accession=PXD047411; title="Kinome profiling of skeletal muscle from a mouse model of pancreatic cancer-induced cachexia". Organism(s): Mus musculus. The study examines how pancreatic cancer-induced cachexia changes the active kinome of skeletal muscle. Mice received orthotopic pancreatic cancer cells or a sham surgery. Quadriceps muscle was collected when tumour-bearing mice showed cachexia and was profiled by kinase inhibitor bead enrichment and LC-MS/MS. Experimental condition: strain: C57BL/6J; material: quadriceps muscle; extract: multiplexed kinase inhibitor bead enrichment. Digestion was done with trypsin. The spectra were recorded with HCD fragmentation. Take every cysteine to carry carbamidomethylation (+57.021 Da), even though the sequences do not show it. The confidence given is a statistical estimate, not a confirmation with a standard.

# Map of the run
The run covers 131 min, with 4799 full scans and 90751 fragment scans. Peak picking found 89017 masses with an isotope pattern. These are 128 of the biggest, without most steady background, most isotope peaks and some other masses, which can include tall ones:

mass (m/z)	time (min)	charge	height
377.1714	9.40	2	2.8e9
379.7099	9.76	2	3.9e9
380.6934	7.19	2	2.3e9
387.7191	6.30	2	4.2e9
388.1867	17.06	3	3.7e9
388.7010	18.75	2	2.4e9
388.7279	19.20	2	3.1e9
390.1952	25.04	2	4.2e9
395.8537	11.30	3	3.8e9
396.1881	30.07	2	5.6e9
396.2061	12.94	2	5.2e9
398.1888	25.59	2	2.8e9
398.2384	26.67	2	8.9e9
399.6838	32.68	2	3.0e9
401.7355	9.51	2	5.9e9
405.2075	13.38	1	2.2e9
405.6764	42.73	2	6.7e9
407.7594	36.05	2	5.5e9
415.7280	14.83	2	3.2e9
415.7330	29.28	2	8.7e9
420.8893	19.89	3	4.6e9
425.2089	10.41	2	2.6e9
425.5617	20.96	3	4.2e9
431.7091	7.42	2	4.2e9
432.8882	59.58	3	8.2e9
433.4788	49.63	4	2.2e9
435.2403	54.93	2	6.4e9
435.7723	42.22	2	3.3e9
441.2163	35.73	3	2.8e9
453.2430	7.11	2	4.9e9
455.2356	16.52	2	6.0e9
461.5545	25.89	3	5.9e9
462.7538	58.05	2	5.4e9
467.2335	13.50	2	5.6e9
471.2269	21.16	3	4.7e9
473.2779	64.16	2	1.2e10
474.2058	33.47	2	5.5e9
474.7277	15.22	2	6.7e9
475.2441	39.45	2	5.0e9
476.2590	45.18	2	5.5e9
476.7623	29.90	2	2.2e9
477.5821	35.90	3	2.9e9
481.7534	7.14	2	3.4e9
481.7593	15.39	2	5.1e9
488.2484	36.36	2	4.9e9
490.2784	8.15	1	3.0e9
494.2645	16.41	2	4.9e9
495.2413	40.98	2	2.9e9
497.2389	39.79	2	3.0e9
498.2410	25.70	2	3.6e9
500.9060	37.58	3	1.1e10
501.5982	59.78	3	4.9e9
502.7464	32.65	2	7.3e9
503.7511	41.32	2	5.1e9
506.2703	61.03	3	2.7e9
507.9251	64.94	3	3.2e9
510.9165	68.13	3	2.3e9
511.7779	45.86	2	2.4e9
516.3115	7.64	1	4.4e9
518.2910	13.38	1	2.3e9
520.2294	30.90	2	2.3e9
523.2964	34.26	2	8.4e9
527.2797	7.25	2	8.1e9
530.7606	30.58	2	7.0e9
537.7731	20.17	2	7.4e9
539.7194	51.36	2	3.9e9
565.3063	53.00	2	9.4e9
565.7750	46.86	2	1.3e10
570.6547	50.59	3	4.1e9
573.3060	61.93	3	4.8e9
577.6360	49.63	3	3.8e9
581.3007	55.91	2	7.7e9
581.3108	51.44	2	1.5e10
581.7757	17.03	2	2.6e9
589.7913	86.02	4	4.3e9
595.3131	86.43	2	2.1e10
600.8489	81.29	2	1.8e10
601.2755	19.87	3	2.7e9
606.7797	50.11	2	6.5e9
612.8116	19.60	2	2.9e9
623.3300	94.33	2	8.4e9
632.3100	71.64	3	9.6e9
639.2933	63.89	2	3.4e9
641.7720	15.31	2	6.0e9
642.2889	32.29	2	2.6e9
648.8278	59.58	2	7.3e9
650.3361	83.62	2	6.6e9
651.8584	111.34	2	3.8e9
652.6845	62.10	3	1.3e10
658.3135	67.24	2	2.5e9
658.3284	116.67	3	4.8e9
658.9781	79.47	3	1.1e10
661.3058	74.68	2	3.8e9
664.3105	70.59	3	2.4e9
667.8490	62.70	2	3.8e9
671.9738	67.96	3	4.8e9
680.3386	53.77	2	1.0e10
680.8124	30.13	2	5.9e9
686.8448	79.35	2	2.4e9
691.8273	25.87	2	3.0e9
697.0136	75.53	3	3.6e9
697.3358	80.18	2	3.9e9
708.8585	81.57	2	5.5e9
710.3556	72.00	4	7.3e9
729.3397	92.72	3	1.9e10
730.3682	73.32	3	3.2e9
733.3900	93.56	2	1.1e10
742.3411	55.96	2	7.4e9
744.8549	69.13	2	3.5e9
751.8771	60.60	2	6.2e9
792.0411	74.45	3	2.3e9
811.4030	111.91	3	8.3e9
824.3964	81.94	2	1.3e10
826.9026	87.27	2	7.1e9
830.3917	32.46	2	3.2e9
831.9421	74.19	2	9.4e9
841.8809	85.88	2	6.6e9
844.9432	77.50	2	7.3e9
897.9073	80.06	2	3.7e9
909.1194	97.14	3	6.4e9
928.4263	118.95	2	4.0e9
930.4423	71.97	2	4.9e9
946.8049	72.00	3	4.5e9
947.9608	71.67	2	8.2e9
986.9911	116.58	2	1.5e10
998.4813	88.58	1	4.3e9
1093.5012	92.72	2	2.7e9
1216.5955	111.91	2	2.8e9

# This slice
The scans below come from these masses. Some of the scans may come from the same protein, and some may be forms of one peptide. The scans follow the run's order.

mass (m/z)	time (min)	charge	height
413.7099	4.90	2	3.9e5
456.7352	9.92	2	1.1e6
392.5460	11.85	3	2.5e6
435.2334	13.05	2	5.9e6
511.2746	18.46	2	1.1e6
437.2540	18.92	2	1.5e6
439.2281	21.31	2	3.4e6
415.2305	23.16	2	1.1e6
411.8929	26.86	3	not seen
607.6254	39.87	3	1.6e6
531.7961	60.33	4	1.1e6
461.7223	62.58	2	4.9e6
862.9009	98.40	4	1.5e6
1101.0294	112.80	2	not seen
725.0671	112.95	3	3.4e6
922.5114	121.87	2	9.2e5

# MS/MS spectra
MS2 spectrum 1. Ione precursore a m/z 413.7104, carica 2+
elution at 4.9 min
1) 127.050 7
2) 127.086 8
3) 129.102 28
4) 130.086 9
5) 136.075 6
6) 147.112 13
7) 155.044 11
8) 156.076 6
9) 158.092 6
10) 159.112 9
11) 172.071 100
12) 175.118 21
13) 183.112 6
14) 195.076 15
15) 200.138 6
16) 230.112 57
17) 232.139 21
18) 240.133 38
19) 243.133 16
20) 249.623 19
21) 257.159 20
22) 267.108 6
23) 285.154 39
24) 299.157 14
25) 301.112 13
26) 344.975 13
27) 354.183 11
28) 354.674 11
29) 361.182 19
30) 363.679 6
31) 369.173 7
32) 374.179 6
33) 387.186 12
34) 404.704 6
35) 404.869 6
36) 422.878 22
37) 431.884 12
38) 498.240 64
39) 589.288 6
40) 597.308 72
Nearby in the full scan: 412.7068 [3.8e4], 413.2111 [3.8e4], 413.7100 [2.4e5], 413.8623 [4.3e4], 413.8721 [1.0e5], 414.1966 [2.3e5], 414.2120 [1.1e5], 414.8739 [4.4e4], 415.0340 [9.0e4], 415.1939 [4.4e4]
Peptide matches: {"TQVHEGR": 0.99}
Source protein: Basement membrane-specific heparan sulfate proteoglycan core protein (Hspg2, Q05793)
Identified fragments: 158.092 y1-NH3, 175.118 y1, 230.112 b2, 232.139 y2, 249.623 y4^2, 267.108 int. HE, 299.157 y5^2, 354.183 y6-H2O^2, 354.674 y6-NH3^2, 361.182 y3, 404.704 prec-H2O^2, 498.240 y4, 597.308 y5

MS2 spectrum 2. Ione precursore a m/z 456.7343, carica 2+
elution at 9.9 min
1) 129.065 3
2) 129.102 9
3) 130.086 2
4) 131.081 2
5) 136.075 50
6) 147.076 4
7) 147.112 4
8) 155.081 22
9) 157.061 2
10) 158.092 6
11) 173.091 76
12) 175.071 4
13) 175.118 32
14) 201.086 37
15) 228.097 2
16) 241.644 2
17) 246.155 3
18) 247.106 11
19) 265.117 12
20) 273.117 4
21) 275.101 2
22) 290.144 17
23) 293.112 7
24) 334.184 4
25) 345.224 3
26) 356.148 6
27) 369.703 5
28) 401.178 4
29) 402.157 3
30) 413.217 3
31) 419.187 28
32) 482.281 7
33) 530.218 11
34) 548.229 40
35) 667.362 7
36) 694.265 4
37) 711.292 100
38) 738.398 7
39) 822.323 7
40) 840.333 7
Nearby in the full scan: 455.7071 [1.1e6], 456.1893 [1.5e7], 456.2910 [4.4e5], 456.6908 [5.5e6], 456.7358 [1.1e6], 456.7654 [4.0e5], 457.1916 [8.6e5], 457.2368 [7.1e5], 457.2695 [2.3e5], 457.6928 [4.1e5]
Peptide matches: {"SSAGQHVAR": 0.99}
Source protein: Basement membrane-specific heparan sulfate proteoglycan core protein (Hspg2, Q05793)
Identified fragments: 147.076 a2, 157.061 b2-H2O, 158.092 y1-NH3, 175.071 b2, 175.118 y1, 228.097 b3-H2O, 241.644 y4^2, 246.155 y2, 334.184 y6^2, 345.224 y3, 369.703 y7^2, 413.217 y8^2, 482.281 y4, 667.362 y6, 738.398 y7

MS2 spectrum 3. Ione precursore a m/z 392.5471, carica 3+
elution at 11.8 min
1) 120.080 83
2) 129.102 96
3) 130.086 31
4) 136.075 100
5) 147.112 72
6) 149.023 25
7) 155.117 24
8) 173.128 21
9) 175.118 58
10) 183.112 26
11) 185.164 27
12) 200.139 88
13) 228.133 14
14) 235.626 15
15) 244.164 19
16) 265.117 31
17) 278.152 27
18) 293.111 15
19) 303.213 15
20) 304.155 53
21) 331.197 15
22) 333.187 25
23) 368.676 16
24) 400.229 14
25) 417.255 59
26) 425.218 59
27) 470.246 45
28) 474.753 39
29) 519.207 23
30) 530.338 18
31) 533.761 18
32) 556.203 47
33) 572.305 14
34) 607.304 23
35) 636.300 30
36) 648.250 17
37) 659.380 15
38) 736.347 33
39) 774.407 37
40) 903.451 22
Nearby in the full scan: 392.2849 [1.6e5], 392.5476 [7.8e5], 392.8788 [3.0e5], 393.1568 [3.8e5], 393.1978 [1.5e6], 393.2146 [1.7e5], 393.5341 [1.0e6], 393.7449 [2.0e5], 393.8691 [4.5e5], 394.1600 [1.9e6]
Peptide matches: {"NIVLEHHASR": 0.99}
Source protein: Basement membrane-specific heparan sulfate proteoglycan core protein (Hspg2, Q05793)
Identified fragments: 175.118 y1, 200.139 a2, 228.133 b2, 235.626 y4^2, 304.155 y5^2, 333.187 y3, 368.676 y6^2, 425.218 y7^2, 470.246 y4, 474.753 y8^2, 607.304 y5, 736.347 y6

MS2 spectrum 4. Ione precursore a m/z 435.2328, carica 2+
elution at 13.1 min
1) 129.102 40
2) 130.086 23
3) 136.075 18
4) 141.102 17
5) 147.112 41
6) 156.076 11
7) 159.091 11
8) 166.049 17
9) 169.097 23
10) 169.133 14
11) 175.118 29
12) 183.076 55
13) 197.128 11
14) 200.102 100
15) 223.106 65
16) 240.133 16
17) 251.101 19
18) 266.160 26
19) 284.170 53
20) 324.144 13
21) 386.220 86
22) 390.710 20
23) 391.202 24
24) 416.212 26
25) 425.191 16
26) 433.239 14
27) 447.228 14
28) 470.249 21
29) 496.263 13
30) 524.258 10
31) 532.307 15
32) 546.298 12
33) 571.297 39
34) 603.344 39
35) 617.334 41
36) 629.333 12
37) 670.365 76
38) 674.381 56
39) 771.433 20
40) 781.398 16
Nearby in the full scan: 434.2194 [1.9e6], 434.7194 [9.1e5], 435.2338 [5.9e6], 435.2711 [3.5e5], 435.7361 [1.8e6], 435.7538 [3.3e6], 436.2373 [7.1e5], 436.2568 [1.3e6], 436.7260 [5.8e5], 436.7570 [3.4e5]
Peptide matches: {"AQVTWHK": 0.99}
Source protein: Basement membrane-specific heparan sulfate proteoglycan core protein (Hspg2, Q05793)
Identified fragments: 129.102 y1-H2O, 130.086 y1-NH3, 147.112 y1, 159.091 imm. W, 183.076 b2-NH3, 200.102 b2, 266.160 y2-H2O, 284.170 y2, 324.144 int. WH, 390.710 y6-H2O^2, 391.202 y6-NH3^2, 425.191 int. TWH, 470.249 y3, 524.258 int. VTWH, 571.297 y4, 670.365 y5, 781.398 y6-NH3

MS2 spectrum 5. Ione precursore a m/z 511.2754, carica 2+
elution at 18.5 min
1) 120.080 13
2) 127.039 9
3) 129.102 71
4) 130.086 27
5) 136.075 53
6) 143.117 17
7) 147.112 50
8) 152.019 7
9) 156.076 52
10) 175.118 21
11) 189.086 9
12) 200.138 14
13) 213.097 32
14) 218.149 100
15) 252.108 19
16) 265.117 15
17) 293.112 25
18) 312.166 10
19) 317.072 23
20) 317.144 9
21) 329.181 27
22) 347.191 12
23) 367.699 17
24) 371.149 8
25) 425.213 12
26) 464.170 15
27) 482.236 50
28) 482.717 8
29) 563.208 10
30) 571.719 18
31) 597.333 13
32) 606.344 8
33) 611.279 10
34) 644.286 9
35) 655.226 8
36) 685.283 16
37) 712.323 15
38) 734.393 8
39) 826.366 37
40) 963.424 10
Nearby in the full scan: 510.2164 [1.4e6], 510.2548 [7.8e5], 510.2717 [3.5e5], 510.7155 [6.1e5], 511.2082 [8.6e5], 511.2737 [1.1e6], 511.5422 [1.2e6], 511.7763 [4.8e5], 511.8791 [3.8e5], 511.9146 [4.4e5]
Peptide matches: {"TSVHSVVVGH": 0.99}
Source protein: Basement membrane-specific heparan sulfate proteoglycan core protein (Hspg2, Q05793)
Identified fragments: 156.076 y1, 189.086 b2, 213.097 y2, 312.166 y3, 367.699 y7^2, 425.213 b4, 597.333 y6, 734.393 y7

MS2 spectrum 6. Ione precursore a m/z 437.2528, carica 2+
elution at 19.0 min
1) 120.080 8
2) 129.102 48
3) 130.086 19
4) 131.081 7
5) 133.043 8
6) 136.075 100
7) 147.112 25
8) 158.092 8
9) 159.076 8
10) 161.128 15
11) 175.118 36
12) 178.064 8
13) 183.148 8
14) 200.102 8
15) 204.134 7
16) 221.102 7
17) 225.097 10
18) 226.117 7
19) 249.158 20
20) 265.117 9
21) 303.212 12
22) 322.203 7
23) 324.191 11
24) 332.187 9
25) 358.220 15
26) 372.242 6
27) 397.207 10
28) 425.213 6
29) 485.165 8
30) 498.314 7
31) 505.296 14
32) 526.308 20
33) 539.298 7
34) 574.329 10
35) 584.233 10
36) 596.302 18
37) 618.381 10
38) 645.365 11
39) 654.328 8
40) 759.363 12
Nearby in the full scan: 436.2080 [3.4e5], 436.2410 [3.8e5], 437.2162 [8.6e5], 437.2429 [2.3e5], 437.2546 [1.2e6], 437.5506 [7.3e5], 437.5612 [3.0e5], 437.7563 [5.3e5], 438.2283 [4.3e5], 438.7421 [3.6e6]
Peptide matches: {"TGPLVSTAK": 0.99}
Source protein: Obscurin, cytoskeletal calmodulin and titin-interacting RhoGEF (Obscn, A0A571BEB2)
Identified fragments: 129.102 y1-H2O, 130.086 y1-NH3, 131.081 a2, 147.112 y1, 159.076 b2, 358.220 y7^2, 505.296 y5, 618.381 y6

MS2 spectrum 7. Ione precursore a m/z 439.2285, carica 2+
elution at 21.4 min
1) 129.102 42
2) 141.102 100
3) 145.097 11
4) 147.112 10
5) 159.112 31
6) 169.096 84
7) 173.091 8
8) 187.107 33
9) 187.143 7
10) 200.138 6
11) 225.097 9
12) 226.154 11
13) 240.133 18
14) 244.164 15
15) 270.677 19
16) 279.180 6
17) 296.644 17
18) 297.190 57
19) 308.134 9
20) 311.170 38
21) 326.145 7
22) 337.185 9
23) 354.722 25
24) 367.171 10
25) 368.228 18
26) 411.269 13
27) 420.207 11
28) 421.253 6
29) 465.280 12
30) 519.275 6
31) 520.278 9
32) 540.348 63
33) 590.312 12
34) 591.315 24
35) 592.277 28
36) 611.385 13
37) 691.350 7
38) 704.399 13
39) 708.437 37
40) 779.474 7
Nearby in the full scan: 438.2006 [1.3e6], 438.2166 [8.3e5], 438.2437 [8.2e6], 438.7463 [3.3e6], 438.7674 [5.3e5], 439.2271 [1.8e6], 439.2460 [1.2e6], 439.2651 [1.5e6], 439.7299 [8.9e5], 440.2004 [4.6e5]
Peptide matches: {"SVVPQGGPH": 0.50, "something unlisted": 0.50}
Source protein: Basement membrane-specific heparan sulfate proteoglycan core protein (Hspg2, Q05793), if the peptide is right
Identified fragments: 159.112 a2, 169.096 b2-H2O, 187.107 b2, 296.644 y6^2, 367.171 y4, 592.277 y6, 691.350 y7

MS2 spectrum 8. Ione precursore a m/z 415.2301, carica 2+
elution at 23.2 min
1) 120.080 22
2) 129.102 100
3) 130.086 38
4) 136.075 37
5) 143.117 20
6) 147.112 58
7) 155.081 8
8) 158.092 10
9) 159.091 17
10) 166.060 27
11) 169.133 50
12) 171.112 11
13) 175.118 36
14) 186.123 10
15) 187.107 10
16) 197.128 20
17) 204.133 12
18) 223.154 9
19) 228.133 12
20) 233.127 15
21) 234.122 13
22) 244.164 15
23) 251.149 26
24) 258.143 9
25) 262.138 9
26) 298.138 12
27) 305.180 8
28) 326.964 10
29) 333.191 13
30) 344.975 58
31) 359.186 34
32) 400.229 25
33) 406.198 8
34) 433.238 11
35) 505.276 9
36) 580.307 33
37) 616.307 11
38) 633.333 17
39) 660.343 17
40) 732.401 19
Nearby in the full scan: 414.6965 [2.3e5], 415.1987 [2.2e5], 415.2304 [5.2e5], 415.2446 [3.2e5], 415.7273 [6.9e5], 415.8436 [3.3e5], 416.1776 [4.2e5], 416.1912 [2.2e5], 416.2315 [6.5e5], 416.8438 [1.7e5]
Peptide matches: {"PVQATWK": 0.99}
Source protein: Obscurin, cytoskeletal calmodulin and titin-interacting RhoGEF (Obscn, A0A571BEB2)
Identified fragments: 129.102 y1-H2O, 130.086 y1-NH3, 147.112 y1, 159.091 imm. W, 169.133 a2, 197.128 b2, 333.191 y2, 505.276 y4, 616.307 y5-NH3, 633.333 y5, 732.401 y6

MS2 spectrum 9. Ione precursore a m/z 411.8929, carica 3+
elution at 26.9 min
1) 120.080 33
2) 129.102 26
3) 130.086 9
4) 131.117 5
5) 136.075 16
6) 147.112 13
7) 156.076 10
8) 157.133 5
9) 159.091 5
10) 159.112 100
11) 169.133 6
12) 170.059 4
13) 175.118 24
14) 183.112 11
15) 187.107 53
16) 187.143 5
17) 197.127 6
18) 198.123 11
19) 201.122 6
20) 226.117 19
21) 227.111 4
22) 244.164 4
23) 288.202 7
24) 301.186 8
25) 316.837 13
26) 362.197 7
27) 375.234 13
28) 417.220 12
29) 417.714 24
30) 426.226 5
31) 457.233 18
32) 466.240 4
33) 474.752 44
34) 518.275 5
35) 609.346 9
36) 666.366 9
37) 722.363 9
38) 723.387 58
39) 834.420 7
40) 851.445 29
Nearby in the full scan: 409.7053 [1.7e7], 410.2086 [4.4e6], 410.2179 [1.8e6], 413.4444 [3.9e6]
Peptide matches: {"SVVPQGGPHSLR": 0.99}
Source protein: Basement membrane-specific heparan sulfate proteoglycan core protein (Hspg2, Q05793)
Identified fragments: 159.112 a2, 169.133 int. VP-CO, 175.118 y1, 183.112 int. SL-H2O, 187.107 b2, 197.127 int. VP, 198.123 int. PQ-CO, 201.122 int. SL, 226.117 int. PQ, 288.202 y2, 316.837 y9^3, 362.197 y7^2, 375.234 y3, 417.220 y8-H2O^2, 417.714 y8-NH3^2, 426.226 y8^2, 466.240 y9-NH3^2, 474.752 y9^2, 609.346 y5, 666.366 y6, 723.387 y7, 834.420 y8-NH3, 851.445 y8

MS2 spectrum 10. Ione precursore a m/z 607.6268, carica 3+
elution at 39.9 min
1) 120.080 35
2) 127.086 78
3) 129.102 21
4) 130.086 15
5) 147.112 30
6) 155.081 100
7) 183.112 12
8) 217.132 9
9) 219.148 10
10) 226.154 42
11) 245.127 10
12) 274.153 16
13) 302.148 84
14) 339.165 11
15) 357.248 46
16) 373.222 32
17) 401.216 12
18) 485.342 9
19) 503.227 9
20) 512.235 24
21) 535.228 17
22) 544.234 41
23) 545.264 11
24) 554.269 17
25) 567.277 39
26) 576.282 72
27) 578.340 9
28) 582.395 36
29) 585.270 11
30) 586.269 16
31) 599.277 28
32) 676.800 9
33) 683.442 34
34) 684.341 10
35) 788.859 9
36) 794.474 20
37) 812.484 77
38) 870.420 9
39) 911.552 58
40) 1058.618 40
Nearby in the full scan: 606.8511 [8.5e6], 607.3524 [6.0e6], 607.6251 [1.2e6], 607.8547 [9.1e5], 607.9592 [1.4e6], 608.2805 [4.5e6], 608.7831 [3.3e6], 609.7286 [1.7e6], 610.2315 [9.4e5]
Peptide matches: {"QVQLSEEHWVHESGR": 0.60, "something unlisted": 0.40}
Source protein: Basement membrane-specific heparan sulfate proteoglycan core protein (Hspg2, Q05793), if the peptide is right
Identified fragments: 302.148 y3-NH3, 339.165 b3-NH3, 585.270 y5, 676.800 y11^2, 684.341 y6, 788.859 y13-NH3^2, 870.420 y7

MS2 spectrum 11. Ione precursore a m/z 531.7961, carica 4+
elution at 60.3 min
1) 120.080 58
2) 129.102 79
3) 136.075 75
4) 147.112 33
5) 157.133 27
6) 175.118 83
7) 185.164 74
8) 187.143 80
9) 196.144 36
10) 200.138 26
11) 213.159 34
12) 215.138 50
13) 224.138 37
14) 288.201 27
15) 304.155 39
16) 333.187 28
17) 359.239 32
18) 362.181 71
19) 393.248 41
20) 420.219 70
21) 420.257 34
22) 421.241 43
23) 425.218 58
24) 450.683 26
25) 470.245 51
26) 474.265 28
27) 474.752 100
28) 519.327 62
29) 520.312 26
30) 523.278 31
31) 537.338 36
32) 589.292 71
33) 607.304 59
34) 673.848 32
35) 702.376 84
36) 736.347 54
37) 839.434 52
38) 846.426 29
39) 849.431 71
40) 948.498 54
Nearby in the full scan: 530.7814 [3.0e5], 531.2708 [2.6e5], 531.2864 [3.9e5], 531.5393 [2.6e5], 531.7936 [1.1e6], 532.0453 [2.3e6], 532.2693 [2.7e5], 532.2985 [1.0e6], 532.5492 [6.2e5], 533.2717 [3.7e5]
Compared with scan 3, the neutral mass is about 948.54 Da heavier. Shared peaks include scan 3's y1, y3, y4, y5, y5^2, y6, y7^2 and y8^2.
Peptide matches: {"QPLVVLQGNNIVLEHHASR": 0.99}
Source protein: Basement membrane-specific heparan sulfate proteoglycan core protein (Hspg2, Q05793)
Identified fragments: 175.118 y1, 185.164 int. LV-CO, 213.159 int. LV, 304.155 y5^2, 333.187 y3, 420.257 b4-H2O, 421.241 b4-NH3, 425.218 y7^2, 470.245 y4, 474.752 y8^2, 519.327 b5-H2O, 520.312 b5-NH3, 537.338 b5, 589.292 y5-H2O, 607.304 y5, 673.848 y12^2, 736.347 y6, 849.431 y7, 948.498 y8

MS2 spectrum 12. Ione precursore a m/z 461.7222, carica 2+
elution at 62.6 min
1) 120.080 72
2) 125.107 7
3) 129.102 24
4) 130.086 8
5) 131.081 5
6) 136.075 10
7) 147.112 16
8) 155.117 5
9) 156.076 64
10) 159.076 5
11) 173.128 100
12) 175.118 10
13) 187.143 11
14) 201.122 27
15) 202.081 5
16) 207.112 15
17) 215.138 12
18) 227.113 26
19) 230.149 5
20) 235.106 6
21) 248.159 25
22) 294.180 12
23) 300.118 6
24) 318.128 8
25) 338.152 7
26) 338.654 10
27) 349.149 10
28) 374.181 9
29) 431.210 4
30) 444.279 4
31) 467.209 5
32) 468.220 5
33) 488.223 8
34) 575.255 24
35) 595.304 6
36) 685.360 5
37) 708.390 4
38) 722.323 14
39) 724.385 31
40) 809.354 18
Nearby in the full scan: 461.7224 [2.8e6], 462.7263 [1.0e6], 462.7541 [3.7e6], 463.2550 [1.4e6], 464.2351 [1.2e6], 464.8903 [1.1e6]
Peptide matches: {"LSFSNFAH": 0.99}
Source protein: Basement membrane-specific heparan sulfate proteoglycan core protein (Hspg2, Q05793)
Identified fragments: 120.080 imm. F, 156.076 y1, 173.128 a2, 201.122 b2, 202.081 int. SN, 207.112 int. SF-CO, 227.113 y2, 235.106 int. SF, 349.149 int. FSN, 374.181 y3, 488.223 y4, 575.255 y5, 722.323 y6, 809.354 y7

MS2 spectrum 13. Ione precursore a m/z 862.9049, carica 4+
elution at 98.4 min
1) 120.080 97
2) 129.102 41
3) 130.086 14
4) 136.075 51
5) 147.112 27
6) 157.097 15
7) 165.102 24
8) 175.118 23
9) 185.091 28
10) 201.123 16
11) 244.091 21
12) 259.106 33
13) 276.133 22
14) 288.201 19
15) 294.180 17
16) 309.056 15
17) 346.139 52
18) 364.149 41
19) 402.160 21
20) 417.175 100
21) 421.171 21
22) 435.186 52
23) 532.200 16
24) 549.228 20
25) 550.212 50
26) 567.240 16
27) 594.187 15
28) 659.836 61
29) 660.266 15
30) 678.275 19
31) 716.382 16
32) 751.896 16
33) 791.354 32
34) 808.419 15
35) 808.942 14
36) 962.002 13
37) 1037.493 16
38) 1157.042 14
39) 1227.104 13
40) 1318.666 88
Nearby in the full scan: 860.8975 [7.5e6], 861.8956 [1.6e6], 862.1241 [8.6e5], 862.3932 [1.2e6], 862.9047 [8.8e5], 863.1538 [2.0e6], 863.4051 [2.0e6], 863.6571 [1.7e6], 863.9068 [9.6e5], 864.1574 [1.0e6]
Peptide matches: {"CEEGVTVTTPSM[+15.9949]SGAGSYLALPALTNMHHELR via the M+3 peak": 0.40, "CEEGVTVTTP[+15.9949]SMSGAGSYLALPALTNMHHELR via the M+3 peak": 0.20, "something unlisted": 0.40}
The fragments leave the site open.
Source protein: a variant or close relative of Basement membrane-specific heparan sulfate proteoglycan core protein (Hspg2, Q05793), if the peptide is right
Identified fragments (first sequence): 136.075 imm. Y, 175.118 y1, 288.201 y2, 659.836 y11^2, 716.382 y12^2, 751.896 y13^2, 962.002 y17^2, 1037.493 y8, 1318.666 y11

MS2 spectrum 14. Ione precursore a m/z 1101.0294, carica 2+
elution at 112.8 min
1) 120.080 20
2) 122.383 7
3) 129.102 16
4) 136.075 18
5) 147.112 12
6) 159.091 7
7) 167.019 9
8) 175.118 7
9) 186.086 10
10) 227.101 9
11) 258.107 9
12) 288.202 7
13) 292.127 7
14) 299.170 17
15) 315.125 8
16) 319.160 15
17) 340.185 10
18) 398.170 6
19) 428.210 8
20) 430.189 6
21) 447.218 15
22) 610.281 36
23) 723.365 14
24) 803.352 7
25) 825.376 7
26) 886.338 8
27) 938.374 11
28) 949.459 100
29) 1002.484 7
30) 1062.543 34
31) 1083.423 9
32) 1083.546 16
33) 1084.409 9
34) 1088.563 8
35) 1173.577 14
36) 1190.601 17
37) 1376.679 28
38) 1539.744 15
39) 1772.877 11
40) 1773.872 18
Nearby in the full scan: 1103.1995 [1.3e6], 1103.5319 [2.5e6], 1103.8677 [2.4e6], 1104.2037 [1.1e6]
Peptide matches: {"LGQESFYWQLPEIYQGDK": 0.99}
Source protein: Basement membrane-specific heparan sulfate proteoglycan core protein (Hspg2, Q05793)
Identified fragments: 120.080 imm. F, 129.102 y1-H2O, 136.075 imm. Y, 147.112 y1, 159.091 imm. W, 186.086 int. GQ, 227.101 int. PE, 258.107 int. QE, 292.127 int. YQ, 299.170 b3, 319.160 y3, 340.185 int. LPE, 398.170 int. SFY, 428.210 b4, 430.189 y4-NH3, 447.218 y4, 610.281 y5, 723.365 y6, 825.376 b7, 949.459 y8, 1062.543 y9, 1173.577 y10-NH3, 1190.601 y10, 1376.679 y11, 1539.744 y12

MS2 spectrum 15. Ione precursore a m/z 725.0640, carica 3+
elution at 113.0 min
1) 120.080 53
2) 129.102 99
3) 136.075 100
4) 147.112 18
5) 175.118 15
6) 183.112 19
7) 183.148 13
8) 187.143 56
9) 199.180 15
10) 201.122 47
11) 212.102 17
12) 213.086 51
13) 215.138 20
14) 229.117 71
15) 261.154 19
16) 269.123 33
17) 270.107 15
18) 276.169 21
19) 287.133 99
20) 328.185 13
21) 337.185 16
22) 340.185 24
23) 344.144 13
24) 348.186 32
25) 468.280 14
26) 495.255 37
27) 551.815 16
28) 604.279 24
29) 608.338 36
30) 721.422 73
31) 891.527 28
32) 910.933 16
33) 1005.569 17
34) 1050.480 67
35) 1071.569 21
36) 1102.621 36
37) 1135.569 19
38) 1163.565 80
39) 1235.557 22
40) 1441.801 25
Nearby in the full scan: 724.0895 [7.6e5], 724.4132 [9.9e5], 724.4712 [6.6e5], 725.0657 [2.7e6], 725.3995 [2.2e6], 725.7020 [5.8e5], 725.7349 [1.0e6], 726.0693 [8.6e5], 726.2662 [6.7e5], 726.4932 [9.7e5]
Peptide matches: {"LDVEFKPLEPNGILLFSGGK": 0.99}
Source protein: Basement membrane-specific heparan sulfate proteoglycan core protein (Hspg2, Q05793)
Identified fragments: 120.080 imm. F, 129.102 y1-H2O, 147.112 y1, 201.122 a2, 229.117 b2, 261.154 y3, 269.123 int. PNG, 328.185 b3, 340.185 int. PLE, 344.144 int. DVE, 348.186 y4, 468.280 int. KPLE, 495.255 y5, 551.815 y11^2, 608.338 y6, 721.422 y7, 891.527 y9, 1005.569 y10, 1071.569 b9, 1102.621 y11, 1441.801 y14

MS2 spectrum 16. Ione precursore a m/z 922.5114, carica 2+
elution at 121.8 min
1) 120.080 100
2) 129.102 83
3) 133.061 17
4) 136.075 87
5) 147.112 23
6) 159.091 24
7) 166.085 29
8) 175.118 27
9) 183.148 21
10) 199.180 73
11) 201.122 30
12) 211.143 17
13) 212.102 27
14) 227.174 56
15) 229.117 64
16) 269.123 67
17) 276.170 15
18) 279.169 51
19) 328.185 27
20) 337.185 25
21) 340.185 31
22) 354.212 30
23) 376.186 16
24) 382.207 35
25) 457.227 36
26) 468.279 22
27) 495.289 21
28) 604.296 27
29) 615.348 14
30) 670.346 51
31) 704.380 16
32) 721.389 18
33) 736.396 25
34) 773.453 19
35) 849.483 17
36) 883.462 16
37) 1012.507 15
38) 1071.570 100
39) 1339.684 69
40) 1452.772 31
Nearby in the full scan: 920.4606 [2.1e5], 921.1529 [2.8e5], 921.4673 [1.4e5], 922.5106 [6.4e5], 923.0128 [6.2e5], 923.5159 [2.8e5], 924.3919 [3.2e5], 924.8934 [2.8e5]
Against scan 15, the neutral mass is about 329.16 Da lighter. Shared peaks include scan 15's b2, b3 and b9. Moved by the same mass: that scan's y6 to 279.169 (y2 here), y11 to 773.453 (y7 here).
Peptide matches: {"LDVEFKPLEPNGILLF": 0.99}
Source protein: Basement membrane-specific heparan sulfate proteoglycan core protein (Hspg2, Q05793)
Identified fragments: 120.080 imm. F, 166.085 y1, 183.148 int. PL-CO, 199.180 int. IL-CO, 201.122 a2, 211.143 int. PL, 212.102 int. PN, 227.174 int. IL, 229.117 b2, 269.123 int. PNG, 276.170 int. FK, 279.169 y2, 328.185 b3, 340.185 int. PLE, 376.186 int. VEF, 382.207 int. PNGI, 457.227 b4, 468.279 int. KPLE, 495.289 int. PNGIL, 604.296 b5, 670.346 b12^2, 773.453 y7, 1071.570 b9, 1339.684 b12, 1452.772 b13

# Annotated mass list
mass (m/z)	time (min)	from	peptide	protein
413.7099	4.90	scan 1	TQVHEGR	Hspg2
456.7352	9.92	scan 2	SSAGQHVAR	Hspg2
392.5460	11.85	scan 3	NIVLEHHASR	Hspg2
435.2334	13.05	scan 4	AQVTWHK	Hspg2
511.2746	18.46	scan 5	TSVHSVVVGH	Hspg2
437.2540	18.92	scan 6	TGPLVSTAK	Obscn
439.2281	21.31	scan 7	SVVPQGGPH (uncertain)	Hspg2, if the peptide is right
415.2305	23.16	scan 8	PVQATWK	Obscn
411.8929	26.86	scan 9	SVVPQGGPHSLR	Hspg2
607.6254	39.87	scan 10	QVQLSEEHWVHESGR (uncertain)	Hspg2, if the peptide is right
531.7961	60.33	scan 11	QPLVVLQGNNIVLEHHASR	Hspg2
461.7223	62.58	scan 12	LSFSNFAH	Hspg2
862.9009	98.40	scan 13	CEEGVTVTTPSM[+15.9949]SGAGSYLALPALTNMHHELR via the M+3 peak (only a guess)	a variant or close relative of Hspg2, if the peptide is right
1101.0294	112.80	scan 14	LGQESFYWQLPEIYQGDK	Hspg2
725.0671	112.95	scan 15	LDVEFKPLEPNGILLFSGGK	Hspg2
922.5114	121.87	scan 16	LDVEFKPLEPNGILLF	Hspg2

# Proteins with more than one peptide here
- Scans 1, 2, 3, 4, 5, 9, 11, 12, 14, 15 and 16: 11 peptides of Basement membrane-specific heparan sulfate proteoglycan core protein (Hspg2, Q05793). These scans cover residues 1027-1045, 1382-1407, 1685-1696, 1936-1944, 1964-1970, 2081-2087, 2816-2825 and 3270-3289 of its 3707 residues. Scans 7, 10 and 13 may belong here too.
- Scans 6 and 8: 2 peptides of Obscurin, cytoskeletal calmodulin and titin-interacting RhoGEF (Obscn, A0A571BEB2). These scans cover residues 104-112 and 146-152 of its 296 residues.